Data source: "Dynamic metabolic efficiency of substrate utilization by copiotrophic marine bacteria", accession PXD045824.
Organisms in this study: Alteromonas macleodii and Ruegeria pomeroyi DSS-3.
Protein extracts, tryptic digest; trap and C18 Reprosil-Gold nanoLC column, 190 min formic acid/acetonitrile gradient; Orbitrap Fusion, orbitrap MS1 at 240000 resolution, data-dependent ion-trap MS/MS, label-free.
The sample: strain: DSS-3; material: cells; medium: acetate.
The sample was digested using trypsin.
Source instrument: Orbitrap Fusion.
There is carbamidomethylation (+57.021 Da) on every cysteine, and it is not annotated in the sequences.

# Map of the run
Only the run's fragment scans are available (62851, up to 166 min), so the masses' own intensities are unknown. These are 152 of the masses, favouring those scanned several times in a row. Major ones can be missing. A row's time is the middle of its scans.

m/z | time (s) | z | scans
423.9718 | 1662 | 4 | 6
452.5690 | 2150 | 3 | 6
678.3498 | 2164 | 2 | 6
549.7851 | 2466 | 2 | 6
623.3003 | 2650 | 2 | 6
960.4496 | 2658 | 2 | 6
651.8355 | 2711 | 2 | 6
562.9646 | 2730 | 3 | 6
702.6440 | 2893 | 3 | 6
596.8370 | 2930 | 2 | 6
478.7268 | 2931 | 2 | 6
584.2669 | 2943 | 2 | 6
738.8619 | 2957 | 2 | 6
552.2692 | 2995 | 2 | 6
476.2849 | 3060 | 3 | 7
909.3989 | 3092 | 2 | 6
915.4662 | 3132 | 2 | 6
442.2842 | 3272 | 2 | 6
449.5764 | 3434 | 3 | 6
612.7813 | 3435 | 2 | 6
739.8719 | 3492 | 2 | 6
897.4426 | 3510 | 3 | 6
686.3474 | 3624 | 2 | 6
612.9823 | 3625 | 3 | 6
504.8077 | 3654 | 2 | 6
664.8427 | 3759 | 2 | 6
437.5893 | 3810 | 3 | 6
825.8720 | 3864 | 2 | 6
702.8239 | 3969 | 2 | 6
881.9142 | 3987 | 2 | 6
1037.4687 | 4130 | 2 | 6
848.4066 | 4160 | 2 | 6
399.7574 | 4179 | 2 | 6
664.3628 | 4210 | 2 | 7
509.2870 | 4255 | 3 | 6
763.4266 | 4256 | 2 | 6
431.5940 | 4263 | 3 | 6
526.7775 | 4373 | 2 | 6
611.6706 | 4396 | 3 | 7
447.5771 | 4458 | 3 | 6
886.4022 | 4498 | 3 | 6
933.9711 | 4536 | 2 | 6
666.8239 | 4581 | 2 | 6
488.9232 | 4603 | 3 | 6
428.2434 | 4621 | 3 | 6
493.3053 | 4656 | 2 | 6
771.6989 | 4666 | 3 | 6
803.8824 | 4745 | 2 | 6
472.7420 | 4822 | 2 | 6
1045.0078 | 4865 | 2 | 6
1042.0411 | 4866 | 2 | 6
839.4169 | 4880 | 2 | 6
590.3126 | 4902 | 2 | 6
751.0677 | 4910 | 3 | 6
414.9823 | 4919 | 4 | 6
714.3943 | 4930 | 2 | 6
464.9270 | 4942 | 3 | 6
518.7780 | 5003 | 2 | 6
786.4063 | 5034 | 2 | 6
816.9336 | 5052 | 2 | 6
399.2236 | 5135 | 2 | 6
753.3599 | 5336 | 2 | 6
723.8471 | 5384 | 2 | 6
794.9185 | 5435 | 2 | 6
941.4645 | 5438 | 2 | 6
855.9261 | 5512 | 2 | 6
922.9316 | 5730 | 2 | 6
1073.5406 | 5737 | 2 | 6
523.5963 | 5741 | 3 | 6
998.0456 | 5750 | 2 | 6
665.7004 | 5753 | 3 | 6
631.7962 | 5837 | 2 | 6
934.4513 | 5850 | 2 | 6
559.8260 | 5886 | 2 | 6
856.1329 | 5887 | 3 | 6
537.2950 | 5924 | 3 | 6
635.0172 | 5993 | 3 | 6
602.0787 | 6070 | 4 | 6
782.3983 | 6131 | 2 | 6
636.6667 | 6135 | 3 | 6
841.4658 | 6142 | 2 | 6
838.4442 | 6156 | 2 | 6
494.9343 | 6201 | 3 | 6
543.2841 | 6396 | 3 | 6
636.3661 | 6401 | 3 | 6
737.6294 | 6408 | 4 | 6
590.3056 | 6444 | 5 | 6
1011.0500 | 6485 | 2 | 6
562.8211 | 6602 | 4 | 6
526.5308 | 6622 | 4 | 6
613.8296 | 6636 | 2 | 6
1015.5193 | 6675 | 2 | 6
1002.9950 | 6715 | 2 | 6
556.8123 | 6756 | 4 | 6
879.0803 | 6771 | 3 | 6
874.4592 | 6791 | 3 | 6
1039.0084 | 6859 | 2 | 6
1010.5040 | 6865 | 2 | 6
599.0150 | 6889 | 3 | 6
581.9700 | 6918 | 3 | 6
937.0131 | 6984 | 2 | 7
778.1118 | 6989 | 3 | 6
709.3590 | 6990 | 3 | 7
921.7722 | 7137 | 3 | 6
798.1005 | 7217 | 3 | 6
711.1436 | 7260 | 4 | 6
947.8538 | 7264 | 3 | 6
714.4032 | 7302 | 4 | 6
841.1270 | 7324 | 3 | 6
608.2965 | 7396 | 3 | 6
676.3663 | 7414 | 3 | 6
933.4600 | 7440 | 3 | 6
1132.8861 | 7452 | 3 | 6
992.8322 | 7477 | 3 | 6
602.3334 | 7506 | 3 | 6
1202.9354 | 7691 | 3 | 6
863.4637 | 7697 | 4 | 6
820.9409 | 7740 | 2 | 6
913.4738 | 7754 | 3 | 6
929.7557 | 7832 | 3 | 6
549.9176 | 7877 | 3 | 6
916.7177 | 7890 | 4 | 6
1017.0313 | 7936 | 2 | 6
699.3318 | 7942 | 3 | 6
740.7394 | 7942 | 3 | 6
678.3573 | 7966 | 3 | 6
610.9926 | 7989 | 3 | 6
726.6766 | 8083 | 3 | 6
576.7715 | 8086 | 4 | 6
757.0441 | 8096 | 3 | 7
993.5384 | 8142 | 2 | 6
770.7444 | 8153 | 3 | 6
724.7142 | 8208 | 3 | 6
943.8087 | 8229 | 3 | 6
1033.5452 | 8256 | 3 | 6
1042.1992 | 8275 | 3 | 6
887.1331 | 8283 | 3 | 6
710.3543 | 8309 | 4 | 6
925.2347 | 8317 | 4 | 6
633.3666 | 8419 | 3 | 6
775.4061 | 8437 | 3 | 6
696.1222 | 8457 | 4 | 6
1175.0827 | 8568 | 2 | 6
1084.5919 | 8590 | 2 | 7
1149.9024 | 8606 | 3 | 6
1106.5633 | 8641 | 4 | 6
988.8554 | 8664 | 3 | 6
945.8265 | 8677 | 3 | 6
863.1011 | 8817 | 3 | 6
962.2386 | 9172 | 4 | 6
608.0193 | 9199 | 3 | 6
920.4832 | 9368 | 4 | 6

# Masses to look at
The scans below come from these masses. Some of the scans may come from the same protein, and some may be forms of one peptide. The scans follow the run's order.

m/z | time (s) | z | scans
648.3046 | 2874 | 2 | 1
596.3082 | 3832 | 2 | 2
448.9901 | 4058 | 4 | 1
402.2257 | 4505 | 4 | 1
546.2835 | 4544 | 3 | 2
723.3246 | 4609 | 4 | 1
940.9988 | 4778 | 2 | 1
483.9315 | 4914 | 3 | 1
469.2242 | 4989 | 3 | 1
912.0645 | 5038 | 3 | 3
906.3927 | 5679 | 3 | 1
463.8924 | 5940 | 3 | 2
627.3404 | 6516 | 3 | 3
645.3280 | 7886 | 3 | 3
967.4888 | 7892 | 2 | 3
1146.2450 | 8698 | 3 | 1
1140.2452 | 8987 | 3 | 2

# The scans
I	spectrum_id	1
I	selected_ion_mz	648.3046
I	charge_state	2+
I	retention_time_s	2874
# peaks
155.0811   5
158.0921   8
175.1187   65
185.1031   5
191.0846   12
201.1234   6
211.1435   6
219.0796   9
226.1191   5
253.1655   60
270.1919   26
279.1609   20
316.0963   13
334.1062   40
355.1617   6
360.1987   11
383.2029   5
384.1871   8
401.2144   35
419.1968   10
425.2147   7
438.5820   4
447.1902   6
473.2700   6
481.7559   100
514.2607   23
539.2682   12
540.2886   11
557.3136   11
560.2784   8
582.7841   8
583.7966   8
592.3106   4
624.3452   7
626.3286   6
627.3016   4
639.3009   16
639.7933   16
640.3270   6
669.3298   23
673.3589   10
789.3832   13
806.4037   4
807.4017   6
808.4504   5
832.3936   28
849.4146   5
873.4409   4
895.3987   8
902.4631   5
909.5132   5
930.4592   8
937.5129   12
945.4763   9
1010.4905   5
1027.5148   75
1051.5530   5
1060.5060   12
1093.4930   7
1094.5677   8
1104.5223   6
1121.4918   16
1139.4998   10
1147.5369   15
Peptide: MSDLYERPER [secure, 99%]
Protein: Threonine synthase (thrC, Q5LNY2)
Marked peaks:
y1-NH3 158.0921
y1 175.1187
a2 191.0846
b2 219.0796
b3-H2O 316.0963
b3 334.1062
y3-H2O 383.2029
y3-NH3 384.1871
y3 401.2144
a4 419.1968
y6++ 425.2147
b4 447.1902
y7++ 481.7559
y8++ 539.2682
y4-NH3 540.2886
y4 557.3136
y9++ 582.7841
precursor-H2O++ 639.3009
precursor-NH3++ 639.7933
y5-NH3 669.3298
y6-NH3 832.3936
y6 849.4146
b7 895.3987
y7-NH3 945.4763
y8-NH3 1060.5060
a9 1093.4930
b9 1121.4918
y9-NH3 1147.5369
Probably co-isolated: LRPGAELAENAR (2+, m/z 648.85): b2 270.1919, y3 360.1987, y5 560.2784, b6 624.3452, y6 673.3589, y8 873.4409, y9 930.4592, b9 937.5129, y10 1027.5148, b10 1051.5530

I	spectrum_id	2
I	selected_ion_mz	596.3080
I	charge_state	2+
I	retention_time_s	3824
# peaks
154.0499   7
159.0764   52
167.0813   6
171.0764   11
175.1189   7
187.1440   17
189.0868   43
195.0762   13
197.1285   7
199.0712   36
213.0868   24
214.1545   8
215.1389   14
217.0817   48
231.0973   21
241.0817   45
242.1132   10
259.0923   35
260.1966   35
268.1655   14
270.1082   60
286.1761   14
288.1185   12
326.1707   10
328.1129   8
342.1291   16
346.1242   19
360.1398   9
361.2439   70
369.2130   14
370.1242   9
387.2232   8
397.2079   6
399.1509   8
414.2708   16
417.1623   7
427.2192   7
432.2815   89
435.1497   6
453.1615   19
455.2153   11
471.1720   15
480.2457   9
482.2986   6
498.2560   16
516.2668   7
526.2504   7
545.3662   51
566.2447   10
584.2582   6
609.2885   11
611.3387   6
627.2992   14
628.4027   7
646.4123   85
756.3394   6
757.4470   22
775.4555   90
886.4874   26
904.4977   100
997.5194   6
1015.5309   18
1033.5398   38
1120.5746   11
Peptide: ASEEETLATIK [secure, 99%]
Protein: Threonine synthase (thrC, Q5LNY2)
Marked peaks:
b2 159.0764
int(TL-CO) 187.1440
int(SE-CO) 189.0868
int(TL-H2O) 197.1285
int(SE-H2O) 199.0712
int(ET-H2O) 213.0868
int(TL) 215.1389
int(SE) 217.0817
int(ET) 231.0973
int(EE-H2O) 241.0817
int(EE) 259.0923
y2 260.1966
int(TLA-H2O) 268.1655
b3-H2O 270.1082
int(TLA) 286.1761
b3 288.1185
int(SEE-H2O) 328.1129
int(EET-H2O) 342.1291
int(SEE) 346.1242
int(EET) 360.1398
y3 361.2439
int(TLAT) 387.2232
b4-H2O 399.1509
y4-H2O 414.2708
b4 417.1623
y4 432.2815
y5 545.3662
y6-H2O 628.4027
y6 646.4123
y7-H2O 757.4470
y7 775.4555
y8-H2O 886.4874
y8 904.4977
y9-H2O 1015.5309
y9 1033.5398
y10 1120.5746

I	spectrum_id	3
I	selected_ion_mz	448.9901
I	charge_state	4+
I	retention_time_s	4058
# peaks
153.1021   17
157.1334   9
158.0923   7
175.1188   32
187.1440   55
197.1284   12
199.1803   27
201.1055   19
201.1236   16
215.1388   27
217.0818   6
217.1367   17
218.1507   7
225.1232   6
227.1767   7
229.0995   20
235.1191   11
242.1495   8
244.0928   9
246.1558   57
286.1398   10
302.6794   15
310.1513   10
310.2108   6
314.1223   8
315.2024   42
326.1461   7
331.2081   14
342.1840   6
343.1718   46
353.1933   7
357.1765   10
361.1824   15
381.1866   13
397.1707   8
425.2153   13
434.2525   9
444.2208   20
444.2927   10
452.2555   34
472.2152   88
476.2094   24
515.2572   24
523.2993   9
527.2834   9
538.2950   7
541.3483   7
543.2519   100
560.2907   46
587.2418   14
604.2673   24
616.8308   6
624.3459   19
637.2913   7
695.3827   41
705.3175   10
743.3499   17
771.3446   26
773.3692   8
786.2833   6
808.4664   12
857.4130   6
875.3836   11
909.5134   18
Peptide: RADEAPMITLATAHPAK [secure, 99%]
Protein: Threonine synthase (thrC, Q5LNY2)
Marked peaks:
y2-NH3 201.1236
y2 218.1507
int(TAH) 310.1513
y3 315.2024
b3-NH3 326.1461
int(PMI) 342.1840
b3 343.1718
int(ATAH) 381.1866
y4-H2O 434.2525
a4 444.2208
b4 472.2152
a5 515.2572
y5 523.2993
b5 543.2519
y6 624.3459
y7 695.3827
a7 743.3499
b7 771.3446
y8 808.4664
y9 909.5134

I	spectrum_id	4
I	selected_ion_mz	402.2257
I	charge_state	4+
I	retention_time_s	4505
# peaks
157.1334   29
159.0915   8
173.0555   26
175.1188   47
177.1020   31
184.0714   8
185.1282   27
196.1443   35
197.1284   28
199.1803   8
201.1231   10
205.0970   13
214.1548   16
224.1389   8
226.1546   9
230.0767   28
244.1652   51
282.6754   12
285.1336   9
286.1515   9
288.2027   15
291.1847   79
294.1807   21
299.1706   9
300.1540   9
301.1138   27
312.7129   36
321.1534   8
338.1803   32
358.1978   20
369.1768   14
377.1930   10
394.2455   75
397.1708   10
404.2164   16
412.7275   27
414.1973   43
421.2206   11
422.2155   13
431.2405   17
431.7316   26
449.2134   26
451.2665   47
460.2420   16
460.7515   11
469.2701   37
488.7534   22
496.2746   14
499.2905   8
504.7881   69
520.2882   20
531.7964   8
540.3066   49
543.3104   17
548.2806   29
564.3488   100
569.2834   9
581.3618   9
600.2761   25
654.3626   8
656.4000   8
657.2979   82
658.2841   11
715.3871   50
Peptide: IANDLAALQDHIRR [secure, 99%]
Protein: Threonine synthase (thrC, Q5LNY2)
Marked peaks:
a2 157.1334
y1 175.1188
b2 185.1282
y4++ 291.1847
b3 299.1706
int(DLA) 300.1540
int(AND) 301.1138
b4-NH3 397.1708
y6-NH3++ 404.2164
y6++ 412.7275
b4 414.1973
y7-NH3++ 460.7515
y7++ 469.2701
y8-NH3++ 496.2746
y8++ 504.7881
y9-NH3++ 531.7964
y9++ 540.3066
y4 581.3618
y11++ 654.3626

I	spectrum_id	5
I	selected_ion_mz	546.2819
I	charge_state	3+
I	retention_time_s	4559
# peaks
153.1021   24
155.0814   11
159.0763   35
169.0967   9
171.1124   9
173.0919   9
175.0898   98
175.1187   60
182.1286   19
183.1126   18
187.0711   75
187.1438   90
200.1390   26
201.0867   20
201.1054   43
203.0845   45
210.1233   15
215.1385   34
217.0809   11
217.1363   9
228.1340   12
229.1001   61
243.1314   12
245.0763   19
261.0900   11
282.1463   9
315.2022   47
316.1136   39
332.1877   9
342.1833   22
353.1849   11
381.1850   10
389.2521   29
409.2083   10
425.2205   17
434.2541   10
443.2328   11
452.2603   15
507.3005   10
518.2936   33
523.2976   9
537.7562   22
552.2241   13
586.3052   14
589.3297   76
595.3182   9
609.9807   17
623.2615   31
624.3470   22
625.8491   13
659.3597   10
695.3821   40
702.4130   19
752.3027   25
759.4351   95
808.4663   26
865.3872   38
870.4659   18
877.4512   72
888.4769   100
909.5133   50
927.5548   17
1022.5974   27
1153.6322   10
Compared with scan 3, this peptide measures about 156.11 Da lighter. The peaks in common include scan 3's y3, y5, y6, y7, y8 and y9. Moved by the same mass: scan 3's b4 to 316.1136 (b3 here).
Peptide: ADEAPMITLATAHPAK [secure, 99%]
Protein: Threonine synthase (thrC, Q5LNY2)
Marked peaks:
a2 159.0763
b2 187.0711
y2-H2O 200.1390
y3 315.2022
b3 316.1136
int(PMI) 342.1833
int(ATAH) 381.1850
int(PMIT) 443.2328
y4 452.2603
y5 523.2976
y6 624.3470
y12++ 625.8491
y7 695.3821
y8 808.4663
y9 909.5133
y10 1022.5974
y11 1153.6322

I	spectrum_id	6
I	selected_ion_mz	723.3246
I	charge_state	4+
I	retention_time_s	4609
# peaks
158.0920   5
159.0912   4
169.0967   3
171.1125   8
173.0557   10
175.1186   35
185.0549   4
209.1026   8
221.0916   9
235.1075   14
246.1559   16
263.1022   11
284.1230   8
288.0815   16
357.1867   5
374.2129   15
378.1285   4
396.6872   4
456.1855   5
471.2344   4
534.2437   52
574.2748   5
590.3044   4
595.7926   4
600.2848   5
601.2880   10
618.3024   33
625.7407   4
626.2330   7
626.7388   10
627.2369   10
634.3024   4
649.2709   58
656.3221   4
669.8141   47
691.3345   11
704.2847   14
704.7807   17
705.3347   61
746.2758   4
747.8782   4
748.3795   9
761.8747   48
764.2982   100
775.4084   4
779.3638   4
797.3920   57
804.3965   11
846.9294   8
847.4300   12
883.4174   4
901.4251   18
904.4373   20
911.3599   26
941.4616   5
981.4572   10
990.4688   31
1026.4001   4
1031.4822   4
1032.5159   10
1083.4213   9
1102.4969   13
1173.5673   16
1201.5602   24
Peptide: RQMTTPADSNVHALAVDGDFDDCQAR [secure, 99%]
Protein: Threonine synthase (thrC, Q5LNY2)
Marked peaks:
y1-NH3 158.0920
int(PA) 169.0967
int(AV) 171.1125
int(DG) 173.0557
y1 175.1186
int(HA) 209.1026
int(DF-CO) 235.1075
y2 246.1559
int(DF) 263.1022
int(PAD) 284.1230
int(DGD) 288.0815
y3-NH3 357.1867
y3 374.2129
int(DFD) 378.1285
y7++ 456.1855
y4 534.2437
a5 590.3044
b5-H2O 600.2848
b11++ 601.2880
b5 618.3024
y5 649.2709
b12++ 669.8141
b13++ 705.3347
y6-H2O 746.2758
b14++ 761.8747
y6 764.2982
b15++ 797.3920
b16++ 846.9294
b16++ isotope 847.4300
b8-H2O 883.4174
b8 901.4251
b17++ 904.4373
y7 911.3599
b19-H2O++ 981.4572
b19++ 990.4688
y8 1026.4001
y9 1083.4213
b10 1102.4969
a11 1173.5673
b11 1201.5602

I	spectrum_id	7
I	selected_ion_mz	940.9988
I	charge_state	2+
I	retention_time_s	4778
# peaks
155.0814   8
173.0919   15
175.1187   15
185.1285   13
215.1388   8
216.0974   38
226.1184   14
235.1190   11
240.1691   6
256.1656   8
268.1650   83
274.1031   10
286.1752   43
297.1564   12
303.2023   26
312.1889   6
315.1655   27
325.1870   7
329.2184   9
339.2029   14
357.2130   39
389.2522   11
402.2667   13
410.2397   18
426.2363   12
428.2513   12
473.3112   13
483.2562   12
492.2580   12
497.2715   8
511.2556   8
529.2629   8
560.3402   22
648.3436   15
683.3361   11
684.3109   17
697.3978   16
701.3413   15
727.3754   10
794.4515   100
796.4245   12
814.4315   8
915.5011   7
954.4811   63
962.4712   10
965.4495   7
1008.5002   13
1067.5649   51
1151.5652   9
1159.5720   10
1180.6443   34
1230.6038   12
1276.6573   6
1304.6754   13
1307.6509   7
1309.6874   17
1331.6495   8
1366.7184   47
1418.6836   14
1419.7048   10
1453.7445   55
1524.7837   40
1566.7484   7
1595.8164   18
Peptide: ATLAASGELLCPHSAVGVK [secure, 99%]
Protein: Threonine synthase (thrC, Q5LNY2)
Marked peaks:
b2-H2O 155.0814
b2 173.0919
int(LA) 185.1285
int(TL) 215.1388
int(ASG) 216.0974
int(PH) 235.1190
int(LAA) 256.1656
b3-H2O 268.1650
int(SGE) 274.1031
b3 286.1752
y3 303.2023
int(SAVG) 315.1655
a4 329.2184
b4-H2O 339.2029
b4 357.2130
y4 402.2667
b5-H2O 410.2397
b5 428.2513
y5 473.3112
int(PHSAV) 492.2580
b6-H2O 497.2715
y6 560.3402
b8-H2O 683.3361
y7 697.3978
b8 701.3413
y14++ 727.3754
y8 794.4515
b9-H2O 796.4245
b9 814.4315
y9 954.4811
y10 1067.5649
y11 1180.6443
y12 1309.6874
y13 1366.7184
y14 1453.7445
y15 1524.7837
y16 1595.8164

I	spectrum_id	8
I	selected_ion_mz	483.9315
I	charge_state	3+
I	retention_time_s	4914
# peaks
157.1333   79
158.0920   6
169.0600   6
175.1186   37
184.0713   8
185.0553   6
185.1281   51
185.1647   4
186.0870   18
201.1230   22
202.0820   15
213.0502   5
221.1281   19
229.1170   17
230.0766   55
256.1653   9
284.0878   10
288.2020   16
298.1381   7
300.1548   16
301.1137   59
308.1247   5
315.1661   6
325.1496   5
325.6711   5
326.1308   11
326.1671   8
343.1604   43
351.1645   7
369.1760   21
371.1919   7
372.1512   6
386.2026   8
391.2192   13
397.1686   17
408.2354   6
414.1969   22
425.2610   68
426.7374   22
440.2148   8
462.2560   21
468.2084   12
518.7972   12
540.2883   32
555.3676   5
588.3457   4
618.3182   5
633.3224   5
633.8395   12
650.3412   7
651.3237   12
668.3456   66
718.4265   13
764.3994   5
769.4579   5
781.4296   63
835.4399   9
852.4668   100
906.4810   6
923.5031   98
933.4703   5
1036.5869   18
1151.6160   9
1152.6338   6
Compared with scan 4, the neutral mass is about 156.10 Da lighter. Recurring here: scan 4's b2, b4 and y1. Moved by the same mass, divided by the ion's charge: that scan's y4 to 425.2610 (y3 here), y7++ to 391.2192 (y6++ here), y8++ to 426.7374 (y7++ here), y9++ to 462.2560 (y8++ here).
Peptide: IANDLAALQDHIR [secure, 99%]
Protein: Threonine synthase (thrC, Q5LNY2)
Marked peaks:
a2 157.1333
y1-NH3 158.0920
y1 175.1186
b2 185.1281
int(AN) 186.0870
int(DL-CO) 201.1230
int(ND-CO) 202.0820
int(DL) 229.1170
int(ND) 230.0766
int(LAA) 256.1653
y2 288.2020
int(DLA) 300.1548
int(AND) 301.1137
y5-H2O++ 325.6711
y5-NH3++ 326.1671
int(NDL) 343.1604
int(DLAA) 371.1919
a4 386.2026
y6++ 391.2192
b4-NH3 397.1686
y3-NH3 408.2354
b4 414.1969
y3 425.2610
y7++ 426.7374
y8++ 462.2560
y9++ 518.7972
y4 540.2883
y5-H2O 650.3412
y5-NH3 651.3237
y5 668.3456
y6-NH3 764.3994
y6 781.4296
y7-NH3 835.4399
y7 852.4668
y8-NH3 906.4810
y8 923.5031
y9 1036.5869
y10 1151.6160

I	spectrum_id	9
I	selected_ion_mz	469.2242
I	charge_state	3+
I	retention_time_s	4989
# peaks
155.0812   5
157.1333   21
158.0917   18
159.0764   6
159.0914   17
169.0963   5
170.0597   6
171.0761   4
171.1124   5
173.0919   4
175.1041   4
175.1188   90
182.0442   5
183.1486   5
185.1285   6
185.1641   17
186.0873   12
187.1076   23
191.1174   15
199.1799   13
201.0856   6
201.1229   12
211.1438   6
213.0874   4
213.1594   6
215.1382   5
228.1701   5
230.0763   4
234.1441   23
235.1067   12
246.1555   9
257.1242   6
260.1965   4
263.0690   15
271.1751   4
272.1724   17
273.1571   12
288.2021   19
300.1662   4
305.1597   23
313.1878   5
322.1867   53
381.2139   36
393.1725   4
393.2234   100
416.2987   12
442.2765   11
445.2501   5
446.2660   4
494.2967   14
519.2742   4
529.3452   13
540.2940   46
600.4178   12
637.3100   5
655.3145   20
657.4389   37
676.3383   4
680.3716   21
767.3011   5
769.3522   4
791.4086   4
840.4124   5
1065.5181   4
Peptide: VKDM[+15.9949]FNDFAFR [secure, 99%]
Protein: Threonine synthase (thrC, Q5LNY2)
Marked peaks:
y1-NH3 158.0917
y1 175.1188
b2-NH3 211.1438
b2 228.1701
int(ND) 230.0763
int(DM[+15.9949]) 263.0690
y2-NH3 305.1597
y2 322.1867
y3 393.2234
y4 540.2940
b5 637.3100
y5 655.3145
y6 769.3522

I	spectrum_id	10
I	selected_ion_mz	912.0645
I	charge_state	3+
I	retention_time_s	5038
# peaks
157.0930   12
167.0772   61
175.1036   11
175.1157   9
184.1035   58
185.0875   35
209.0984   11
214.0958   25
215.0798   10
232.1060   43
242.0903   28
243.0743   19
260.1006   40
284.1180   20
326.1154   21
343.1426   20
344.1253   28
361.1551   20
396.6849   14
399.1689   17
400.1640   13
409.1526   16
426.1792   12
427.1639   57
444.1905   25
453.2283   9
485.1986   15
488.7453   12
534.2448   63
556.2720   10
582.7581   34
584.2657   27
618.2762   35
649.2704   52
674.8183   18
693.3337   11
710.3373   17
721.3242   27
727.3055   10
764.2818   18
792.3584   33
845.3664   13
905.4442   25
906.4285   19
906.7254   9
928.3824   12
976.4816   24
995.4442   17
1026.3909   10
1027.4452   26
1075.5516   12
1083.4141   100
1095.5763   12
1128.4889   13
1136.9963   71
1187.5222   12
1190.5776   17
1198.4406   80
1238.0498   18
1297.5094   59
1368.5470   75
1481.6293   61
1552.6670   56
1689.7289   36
Compared with scan 6, this peptide measures about 156.10 Da lighter. The peaks in common include scan 6's y4, y5, y8 and y9.
Peptide: QMTTPADSNVHALAVDGDFDDCQAR [secure, 99%]
Protein: Threonine synthase (thrC, Q5LNY2)
Marked peaks:
b3-H2O 343.1426
b3-NH3 344.1253
b3 361.1551
b4-H2O 444.1905
int(PADSN) 485.1986
y4 534.2448
b11-H2O++ 582.7581
int(PADSNV) 584.2657
b12-H2O++ 618.2762
y5 649.2704
b13-H2O++ 674.8183
b14-H2O++ 710.3373
b7-H2O 727.3055
y15++ 845.3664
b9-H2O 928.3824
y18++ 995.4442
y8 1026.3909
b10-H2O 1027.4452
y9 1083.4141
y21-NH3++ 1128.4889
y21++ 1136.9963
y22++ 1187.5222
y10 1198.4406
y23++ 1238.0498
y11 1297.5094
y12 1368.5470
y13 1481.6293
y14 1552.6670
y15 1689.7289

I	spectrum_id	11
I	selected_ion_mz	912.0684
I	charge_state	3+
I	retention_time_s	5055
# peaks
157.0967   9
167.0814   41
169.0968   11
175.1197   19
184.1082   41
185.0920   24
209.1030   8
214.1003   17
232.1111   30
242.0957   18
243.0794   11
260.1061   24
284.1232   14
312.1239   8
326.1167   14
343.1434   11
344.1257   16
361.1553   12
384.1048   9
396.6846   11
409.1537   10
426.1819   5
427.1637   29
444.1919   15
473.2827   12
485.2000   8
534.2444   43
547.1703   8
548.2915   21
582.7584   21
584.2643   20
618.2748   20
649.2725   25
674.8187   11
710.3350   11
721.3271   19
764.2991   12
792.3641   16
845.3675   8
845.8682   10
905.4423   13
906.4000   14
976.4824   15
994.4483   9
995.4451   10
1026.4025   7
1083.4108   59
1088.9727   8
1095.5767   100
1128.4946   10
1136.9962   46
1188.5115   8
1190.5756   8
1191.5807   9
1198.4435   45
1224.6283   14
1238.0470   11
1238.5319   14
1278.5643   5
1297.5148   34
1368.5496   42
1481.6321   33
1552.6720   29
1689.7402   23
Same precursor as scan 10 and at about the same time. The peaks in common include scan 10's y12, y13, y14, y15, y15++, y18++, y21++ and y23++.
Peptide: QMTTPADSNVHALAVDGDFDDCQAR [secure, 99%]
Protein: Threonine synthase (thrC, Q5LNY2)
Marked peaks:
int(PA) 169.0968
y1 175.1197
int(HA) 209.1030
a2 232.1111
b2-H2O 242.0957
b2-NH3 243.0794
b2 260.1061
int(PAD) 284.1232
b3-H2O 343.1434
b3-NH3 344.1257
b3 361.1553
b4-H2O 444.1919
int(PADSN) 485.2000
y4 534.2444
b11-H2O++ 582.7584
int(PADSNV) 584.2643
b12-H2O++ 618.2748
y5 649.2725
b13-H2O++ 674.8187
b14-H2O++ 710.3350
y6 764.2991
y15++ 845.3675
y15++ isotope 845.8682
precursor-NH3+++ 906.4000
y18++ 995.4451
y8 1026.4025
y9 1083.4108
y21-NH3++ 1128.4946
y21++ 1136.9962
y10 1198.4435
y23++ 1238.0470
y11 1297.5148
y12 1368.5496
y13 1481.6321
y14 1552.6720
y15 1689.7402

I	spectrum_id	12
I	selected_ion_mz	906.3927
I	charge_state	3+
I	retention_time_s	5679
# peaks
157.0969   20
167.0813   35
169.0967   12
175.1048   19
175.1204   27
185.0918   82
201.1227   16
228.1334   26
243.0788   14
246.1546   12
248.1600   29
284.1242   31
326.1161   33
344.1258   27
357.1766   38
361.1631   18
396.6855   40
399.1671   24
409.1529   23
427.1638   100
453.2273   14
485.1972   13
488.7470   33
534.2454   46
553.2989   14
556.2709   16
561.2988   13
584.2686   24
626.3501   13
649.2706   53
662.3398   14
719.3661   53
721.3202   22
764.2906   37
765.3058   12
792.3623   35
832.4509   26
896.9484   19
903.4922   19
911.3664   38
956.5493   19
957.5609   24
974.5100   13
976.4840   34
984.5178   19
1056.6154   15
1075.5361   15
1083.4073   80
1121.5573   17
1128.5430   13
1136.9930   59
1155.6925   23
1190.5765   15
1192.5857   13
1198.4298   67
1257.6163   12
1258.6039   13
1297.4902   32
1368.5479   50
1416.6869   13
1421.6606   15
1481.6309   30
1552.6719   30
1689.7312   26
Relative to scan 10, this peptide measures about 17.02 Da lighter. Shared peaks include that scan's y9, y10, y11, y12, y13, y14, y15 and y21++.
Peptide: [-17.0265]-QMTTPADSNVHALAVDGDFDDCQAR [secure, 99%]
Protein: Threonine synthase (thrC, Q5LNY2)
Marked peaks:
int(PA) 169.0967
y1 175.1204
b2 243.0788
y2 246.1546
int(PAD) 284.1242
b3-H2O 326.1161
b3 344.1258
b4-H2O 427.1638
int(PADSN) 485.1972
y4 534.2454
int(PADSNV) 584.2686
y5 649.2706
y6 764.2906
y7 911.3664
y9 1083.4073
y21++ 1136.9930
y10 1198.4298
y11 1297.4902
y12 1368.5479
y13 1481.6309
y14 1552.6719
y15 1689.7312

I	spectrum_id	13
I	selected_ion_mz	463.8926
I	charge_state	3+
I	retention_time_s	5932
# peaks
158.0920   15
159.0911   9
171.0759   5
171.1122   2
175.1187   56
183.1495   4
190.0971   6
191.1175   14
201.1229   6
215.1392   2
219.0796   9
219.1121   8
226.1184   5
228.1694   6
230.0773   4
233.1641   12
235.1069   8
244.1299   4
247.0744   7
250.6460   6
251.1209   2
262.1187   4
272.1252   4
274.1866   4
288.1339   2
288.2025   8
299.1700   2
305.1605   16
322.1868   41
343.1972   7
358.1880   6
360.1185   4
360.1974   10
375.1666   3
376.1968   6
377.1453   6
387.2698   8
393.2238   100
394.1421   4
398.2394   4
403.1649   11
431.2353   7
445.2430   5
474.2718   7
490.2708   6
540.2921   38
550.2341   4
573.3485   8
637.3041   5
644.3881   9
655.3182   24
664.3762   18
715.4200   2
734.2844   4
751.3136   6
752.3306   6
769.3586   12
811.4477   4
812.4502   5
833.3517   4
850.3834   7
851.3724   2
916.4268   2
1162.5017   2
Relative to scan 9, the neutral mass is about 15.99 Da lighter. Shared peaks include scan 9's b2, y1, y2, y3, y4, y5 and y6.
Peptide: VKDMFNDFAFR [secure, 99%]
Protein: Threonine synthase (thrC, Q5LNY2)
Marked peaks:
y1-NH3 158.0920
y1 175.1187
int(FA-CO) 191.1175
int(DM-CO) 219.0796
int(FA) 219.1121
b2 228.1694
int(ND) 230.0773
int(KD) 244.1299
int(DM) 247.0744
int(FN) 262.1187
y2-NH3 305.1605
y2 322.1868
b3 343.1972
int(KDM) 375.1666
y3-NH3 376.1968
int(FND) 377.1453
y3 393.2238
int(DMF) 394.1421
y4 540.2921
y5-H2O 637.3041
y5 655.3182
y6-NH3 752.3306
y6 769.3586
b7-NH3 833.3517
y7 916.4268
y9 1162.5017

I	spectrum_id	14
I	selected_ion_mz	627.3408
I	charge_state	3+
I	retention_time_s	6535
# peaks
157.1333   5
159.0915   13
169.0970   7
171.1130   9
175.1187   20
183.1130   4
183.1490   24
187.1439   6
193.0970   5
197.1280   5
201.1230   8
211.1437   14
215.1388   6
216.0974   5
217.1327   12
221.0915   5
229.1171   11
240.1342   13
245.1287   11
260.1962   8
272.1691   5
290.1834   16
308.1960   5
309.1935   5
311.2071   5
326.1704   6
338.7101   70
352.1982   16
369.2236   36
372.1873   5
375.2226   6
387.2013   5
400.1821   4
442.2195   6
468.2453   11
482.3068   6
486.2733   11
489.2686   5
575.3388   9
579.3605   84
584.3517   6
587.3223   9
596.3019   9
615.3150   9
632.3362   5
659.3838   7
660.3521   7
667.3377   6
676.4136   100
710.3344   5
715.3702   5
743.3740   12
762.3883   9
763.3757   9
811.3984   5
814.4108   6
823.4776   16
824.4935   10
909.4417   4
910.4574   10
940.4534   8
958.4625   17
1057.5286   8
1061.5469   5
Peptide: FPAAVEQASGVFPPLPPR [secure, 99%]
Protein: Threonine synthase (thrC, Q5LNY2)
Marked peaks:
int(PA) 169.0970
y1 175.1187
int(PL-CO) 183.1490
int(VE-CO) 201.1230
int(PL) 211.1437
int(ASG) 216.0974
a2 217.1327
int(VE) 229.1171
int(PAA) 240.1342
b2 245.1287
y2 272.1691
y5++ 290.1834
int(PPL) 308.1960
y6++ 338.7101
y3-NH3 352.1982
y3 369.2236
b4 387.2013
int(PAAVE) 468.2453
y4 482.3068
b5 486.2733
y5 579.3605
a6 587.3223
int(PAAVEQ) 596.3019
b6 615.3150
y6-NH3 659.3838
y6 676.4136
b7 743.3740
b8 814.4108
y7 823.4776
b10-H2O 940.4534
b10 958.4625
b11 1057.5286
Probably co-isolated: VADNITAMSDGNLTVDLK (3+, m/z 626.31): b2 171.1130, y2 260.1962, y3 375.2226, b4 400.1821, y5 575.3388, y10 1061.5469

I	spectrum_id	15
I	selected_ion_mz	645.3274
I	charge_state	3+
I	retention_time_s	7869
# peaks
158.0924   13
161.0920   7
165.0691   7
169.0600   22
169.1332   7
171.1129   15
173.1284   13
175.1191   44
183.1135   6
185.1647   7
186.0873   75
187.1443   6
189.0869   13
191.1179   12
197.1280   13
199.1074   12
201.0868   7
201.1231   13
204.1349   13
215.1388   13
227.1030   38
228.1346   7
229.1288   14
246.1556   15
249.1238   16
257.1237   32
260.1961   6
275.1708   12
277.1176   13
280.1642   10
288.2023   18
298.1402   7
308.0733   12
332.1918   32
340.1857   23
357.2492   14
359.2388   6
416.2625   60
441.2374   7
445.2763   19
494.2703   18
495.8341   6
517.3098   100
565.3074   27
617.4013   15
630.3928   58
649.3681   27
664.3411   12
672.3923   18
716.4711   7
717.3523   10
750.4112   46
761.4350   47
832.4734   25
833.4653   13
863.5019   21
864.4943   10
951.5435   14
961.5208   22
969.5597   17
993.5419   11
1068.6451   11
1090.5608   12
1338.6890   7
Peptide: GQAPELTFEEAMLTGLAR [secure, 99%]
Protein: Threonine synthase (thrC, Q5LNY2)
Marked peaks:
a2 158.0924
b2-NH3 169.0600
int(GL) 171.1129
y1 175.1191
b2 186.0873
int(LT-CO) 187.1443
int(LT-H2O) 197.1280
int(PE-CO) 199.1074
int(EA) 201.0868
int(LT) 215.1388
int(PE) 227.1030
a3 229.1288
y2 246.1556
int(TF) 249.1238
b3 257.1237
int(FE) 277.1176
int(APE) 298.1402
int(PEL) 340.1857
y3 359.2388
y4 416.2625
int(PELT) 441.2374
y5 517.3098
y6 630.3928
y7 761.4350
y8 832.4734
y9 961.5208
y10 1090.5608
y12 1338.6890
Probably co-isolated: STLEKLPVTVITGFLGAGK (3+, m/z 644.38): b2 189.0869, y2 204.1349, y3 275.1708, y4 332.1918, y5 445.2763, y7 649.3681, b6 672.3923, y8 750.4112, y9 863.5019, b9 969.5597

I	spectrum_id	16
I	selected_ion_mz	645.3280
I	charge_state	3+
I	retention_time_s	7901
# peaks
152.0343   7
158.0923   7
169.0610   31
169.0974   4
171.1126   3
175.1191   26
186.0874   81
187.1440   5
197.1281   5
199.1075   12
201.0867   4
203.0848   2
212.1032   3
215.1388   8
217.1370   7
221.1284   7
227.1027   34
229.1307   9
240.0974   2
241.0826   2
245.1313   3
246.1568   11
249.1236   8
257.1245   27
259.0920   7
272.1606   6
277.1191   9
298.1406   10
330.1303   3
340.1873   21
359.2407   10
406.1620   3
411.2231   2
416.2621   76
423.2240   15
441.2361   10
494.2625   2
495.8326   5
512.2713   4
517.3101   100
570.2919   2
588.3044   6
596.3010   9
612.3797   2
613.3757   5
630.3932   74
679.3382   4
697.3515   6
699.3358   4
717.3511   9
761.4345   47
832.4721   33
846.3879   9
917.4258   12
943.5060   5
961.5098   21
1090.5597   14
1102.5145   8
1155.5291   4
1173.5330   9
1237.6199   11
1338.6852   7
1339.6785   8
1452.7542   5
Same precursor as scan 15. Recurring here: scan 15's y4, y5, y6, y7, y8, y9, y10 and y12.
Peptide: GQAPELTFEEAMLTGLAR [secure, 99%]
Protein: Threonine synthase (thrC, Q5LNY2)
Marked peaks:
a2 158.0923
b2-NH3 169.0610
int(AP) 169.0974
int(GL) 171.1126
y1 175.1191
b2 186.0874
int(LT-CO) 187.1440
int(LT-H2O) 197.1281
int(PE-CO) 199.1075
int(EA) 201.0867
int(AM) 203.0848
int(LT) 215.1388
int(ML-CO) 217.1370
int(TF-CO) 221.1284
int(PE) 227.1027
a3 229.1307
b3-NH3 240.0974
int(EE-H2O) 241.0826
int(ML) 245.1313
y2 246.1568
int(TF) 249.1236
b3 257.1245
int(EE) 259.0920
int(LTG) 272.1606
int(FE) 277.1191
int(APE) 298.1406
int(EEA) 330.1303
int(PEL) 340.1873
y3 359.2407
int(FEE) 406.1620
int(APEL) 411.2231
y4 416.2621
int(PELT) 441.2361
y5 517.3101
int(PELTF) 588.3044
b6 596.3010
y6-H2O 612.3797
y6 630.3932
b7-H2O 679.3382
b7 697.3515
int(PELTFE) 717.3511
y7 761.4345
y8 832.4721
y9-H2O 943.5060
y9 961.5098
y10 1090.5597
b10 1102.5145
b11-H2O 1155.5291
b11 1173.5330
y11 1237.6199
y12 1338.6852
y12 isotope 1339.6785

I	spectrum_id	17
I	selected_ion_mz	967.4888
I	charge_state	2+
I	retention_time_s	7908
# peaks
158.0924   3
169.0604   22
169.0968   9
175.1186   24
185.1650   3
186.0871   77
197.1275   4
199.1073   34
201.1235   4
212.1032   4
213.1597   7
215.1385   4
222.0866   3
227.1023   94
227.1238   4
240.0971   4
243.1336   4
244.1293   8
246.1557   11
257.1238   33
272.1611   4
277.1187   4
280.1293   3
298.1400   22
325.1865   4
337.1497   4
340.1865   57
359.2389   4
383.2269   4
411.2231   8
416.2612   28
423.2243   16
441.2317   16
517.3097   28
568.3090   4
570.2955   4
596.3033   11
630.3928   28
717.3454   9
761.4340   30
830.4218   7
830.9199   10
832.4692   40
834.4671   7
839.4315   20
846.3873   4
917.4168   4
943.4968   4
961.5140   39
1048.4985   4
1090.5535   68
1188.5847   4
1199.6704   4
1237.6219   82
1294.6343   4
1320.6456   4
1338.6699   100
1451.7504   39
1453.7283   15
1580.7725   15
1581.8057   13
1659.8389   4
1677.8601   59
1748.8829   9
The same neutral mass as scan 16, in a different charge state and at about the same time. Shared peaks include scan 16's y5, y6, y7, y8, y9, y10, y11 and y12.
Peptide: GQAPELTFEEAMLTGLAR [secure, 99%]
Protein: Threonine synthase (thrC, Q5LNY2)
Marked peaks:
a2 158.0924
b2-NH3 169.0604
int(AP) 169.0968
y1 175.1186
b2 186.0871
int(LT-H2O) 197.1275
int(PE-CO) 199.1073
int(LT) 215.1385
int(PE) 227.1023
b3-NH3 240.0971
int(EL) 243.1336
y2 246.1557
b3 257.1238
int(LTG) 272.1611
int(FE) 277.1187
int(APE-H2O) 280.1293
int(APE) 298.1400
b4-NH3 337.1497
int(PEL) 340.1865
y3 359.2389
int(APEL) 411.2231
y4 416.2612
int(PELT) 441.2317
y5 517.3097
a6 568.3090
b6 596.3033
y6 630.3928
int(PELTFE) 717.3454
y7 761.4340
y15-H2O++ 830.4218
y15-NH3++ 830.9199
y8 832.4692
y15++ 839.4315
y9-H2O 943.4968
y9 961.5140
y10 1090.5535
y11 1237.6219
y12 1338.6699
y13 1451.7504
y15-H2O 1659.8389
y15 1677.8601
y16 1748.8829

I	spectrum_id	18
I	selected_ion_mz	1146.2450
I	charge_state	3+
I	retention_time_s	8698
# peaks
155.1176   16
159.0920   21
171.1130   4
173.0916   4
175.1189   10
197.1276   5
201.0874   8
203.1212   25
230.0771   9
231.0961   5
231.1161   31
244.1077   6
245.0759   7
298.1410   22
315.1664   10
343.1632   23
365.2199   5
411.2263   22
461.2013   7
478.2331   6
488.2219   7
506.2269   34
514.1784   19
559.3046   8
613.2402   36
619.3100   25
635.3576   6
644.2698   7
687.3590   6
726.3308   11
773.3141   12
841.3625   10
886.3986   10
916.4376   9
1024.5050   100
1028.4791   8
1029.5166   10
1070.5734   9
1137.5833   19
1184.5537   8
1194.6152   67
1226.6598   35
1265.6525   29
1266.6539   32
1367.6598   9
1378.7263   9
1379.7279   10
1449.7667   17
Peptide: DGGLYLPAEIPVM[+15.9949]GQDEIAALAGLPYEEIAFR as its M+2 isotope [probable, 90%]
Protein: Threonine synthase (thrC, Q5LNY2)
Marked peaks:
int(GL) 171.1130
int(AE-CO) 173.0916
y1 175.1189
int(PV) 197.1276
int(AE) 201.0874
b3 230.0771
int(DE) 245.0759
int(PAE) 298.1410
a4 315.1664
b4 343.1632
int(LPAE) 411.2263
a5 478.2331
b5-H2O 488.2219
b5 506.2269
b6 619.3100
y5 635.3576
int(PVM[+15.9949]GQD) 644.2698
b9 916.4376
y8 1024.5050
b10 1029.5166
y9 1137.5833
y10 1194.6152
y11 1265.6525
y11 isotope 1266.6539
y12 1378.7263
y12 isotope 1379.7279
y13 1449.7667

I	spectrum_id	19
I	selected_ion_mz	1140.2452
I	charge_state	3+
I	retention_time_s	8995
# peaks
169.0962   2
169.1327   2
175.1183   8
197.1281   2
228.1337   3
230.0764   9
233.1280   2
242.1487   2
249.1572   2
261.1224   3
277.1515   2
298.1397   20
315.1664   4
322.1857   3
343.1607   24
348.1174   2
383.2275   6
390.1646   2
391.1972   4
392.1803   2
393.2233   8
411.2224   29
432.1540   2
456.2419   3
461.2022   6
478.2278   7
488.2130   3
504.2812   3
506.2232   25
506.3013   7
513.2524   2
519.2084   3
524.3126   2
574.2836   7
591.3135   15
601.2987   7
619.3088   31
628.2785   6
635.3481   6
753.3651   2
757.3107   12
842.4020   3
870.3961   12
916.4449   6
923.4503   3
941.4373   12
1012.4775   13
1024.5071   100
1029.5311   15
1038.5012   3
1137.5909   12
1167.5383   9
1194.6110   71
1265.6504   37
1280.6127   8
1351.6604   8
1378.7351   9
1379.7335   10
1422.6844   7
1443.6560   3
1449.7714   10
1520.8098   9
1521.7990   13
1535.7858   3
Peptide: DGGLYLPAEIPVMGQDEIAALAGLPYEEIAFR [secure, 99%]
Protein: Threonine synthase (thrC, Q5LNY2)
Marked peaks:
int(PA) 169.0962
int(PV-CO) 169.1327
y1 175.1183
int(PV) 197.1281
int(GGL) 228.1337
b3 230.0764
int(PY-CO) 233.1280
int(LAG) 242.1487
int(LY-CO) 249.1572
int(PY) 261.1224
int(LY) 277.1515
int(PAE) 298.1397
a4 315.1664
y2 322.1857
b4 343.1607
int(PYE) 390.1646
int(GGLY) 391.1972
y3 393.2233
int(LPAE) 411.2224
int(MGQD) 432.1540
a5 478.2278
b5-H2O 488.2130
b5 506.2232
int(PYEE) 519.2084
a6 591.3135
b6-H2O 601.2987
b6 619.3088
int(PVMGQD) 628.2785
y5 635.3481
b9 916.4449
y8 1024.5071
b10 1029.5311
y9 1137.5909
y10 1194.6110
y11 1265.6504
y12 1378.7351
y12 isotope 1379.7335
y13 1449.7714
y14 1520.8098

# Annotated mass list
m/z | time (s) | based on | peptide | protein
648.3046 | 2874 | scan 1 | MSDLYERPER | thrC
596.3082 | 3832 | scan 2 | ASEEETLATIK | thrC
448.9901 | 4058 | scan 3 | RADEAPMITLATAHPAK | thrC
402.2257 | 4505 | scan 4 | IANDLAALQDHIRR | thrC
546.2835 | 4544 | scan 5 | ADEAPMITLATAHPAK | thrC
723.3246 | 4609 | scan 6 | RQMTTPADSNVHALAVDGDFDDCQAR | thrC
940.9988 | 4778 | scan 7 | ATLAASGELLCPHSAVGVK | thrC
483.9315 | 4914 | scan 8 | IANDLAALQDHIR | thrC
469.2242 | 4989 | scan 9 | VKDM[+15.9949]FNDFAFR | thrC
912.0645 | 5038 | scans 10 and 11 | QMTTPADSNVHALAVDGDFDDCQAR | thrC
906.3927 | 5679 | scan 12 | [-17.0265]-QMTTPADSNVHALAVDGDFDDCQAR | thrC
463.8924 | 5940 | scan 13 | VKDMFNDFAFR | thrC
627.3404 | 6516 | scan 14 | FPAAVEQASGVFPPLPPR | thrC
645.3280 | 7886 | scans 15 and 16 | GQAPELTFEEAMLTGLAR | thrC
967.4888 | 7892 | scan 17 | GQAPELTFEEAMLTGLAR | thrC
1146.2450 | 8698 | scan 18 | DGGLYLPAEIPVM[+15.9949]GQDEIAALAGLPYEEIAFR as its M+2 isotope | thrC
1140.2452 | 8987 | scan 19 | DGGLYLPAEIPVMGQDEIAALAGLPYEEIAFR | thrC

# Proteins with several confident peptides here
- Scans 1, 2, 3, 4, 5, 6, 7, 8, 9, 10, 11, 12, 13, 14, 15, 16, 17, 18 and 19: 13 peptides of Threonine synthase (thrC, Q5LNY2). These scans cover residues 8-57, 175-211, 362-391, 398-442 and 446-459 of its 463 residues.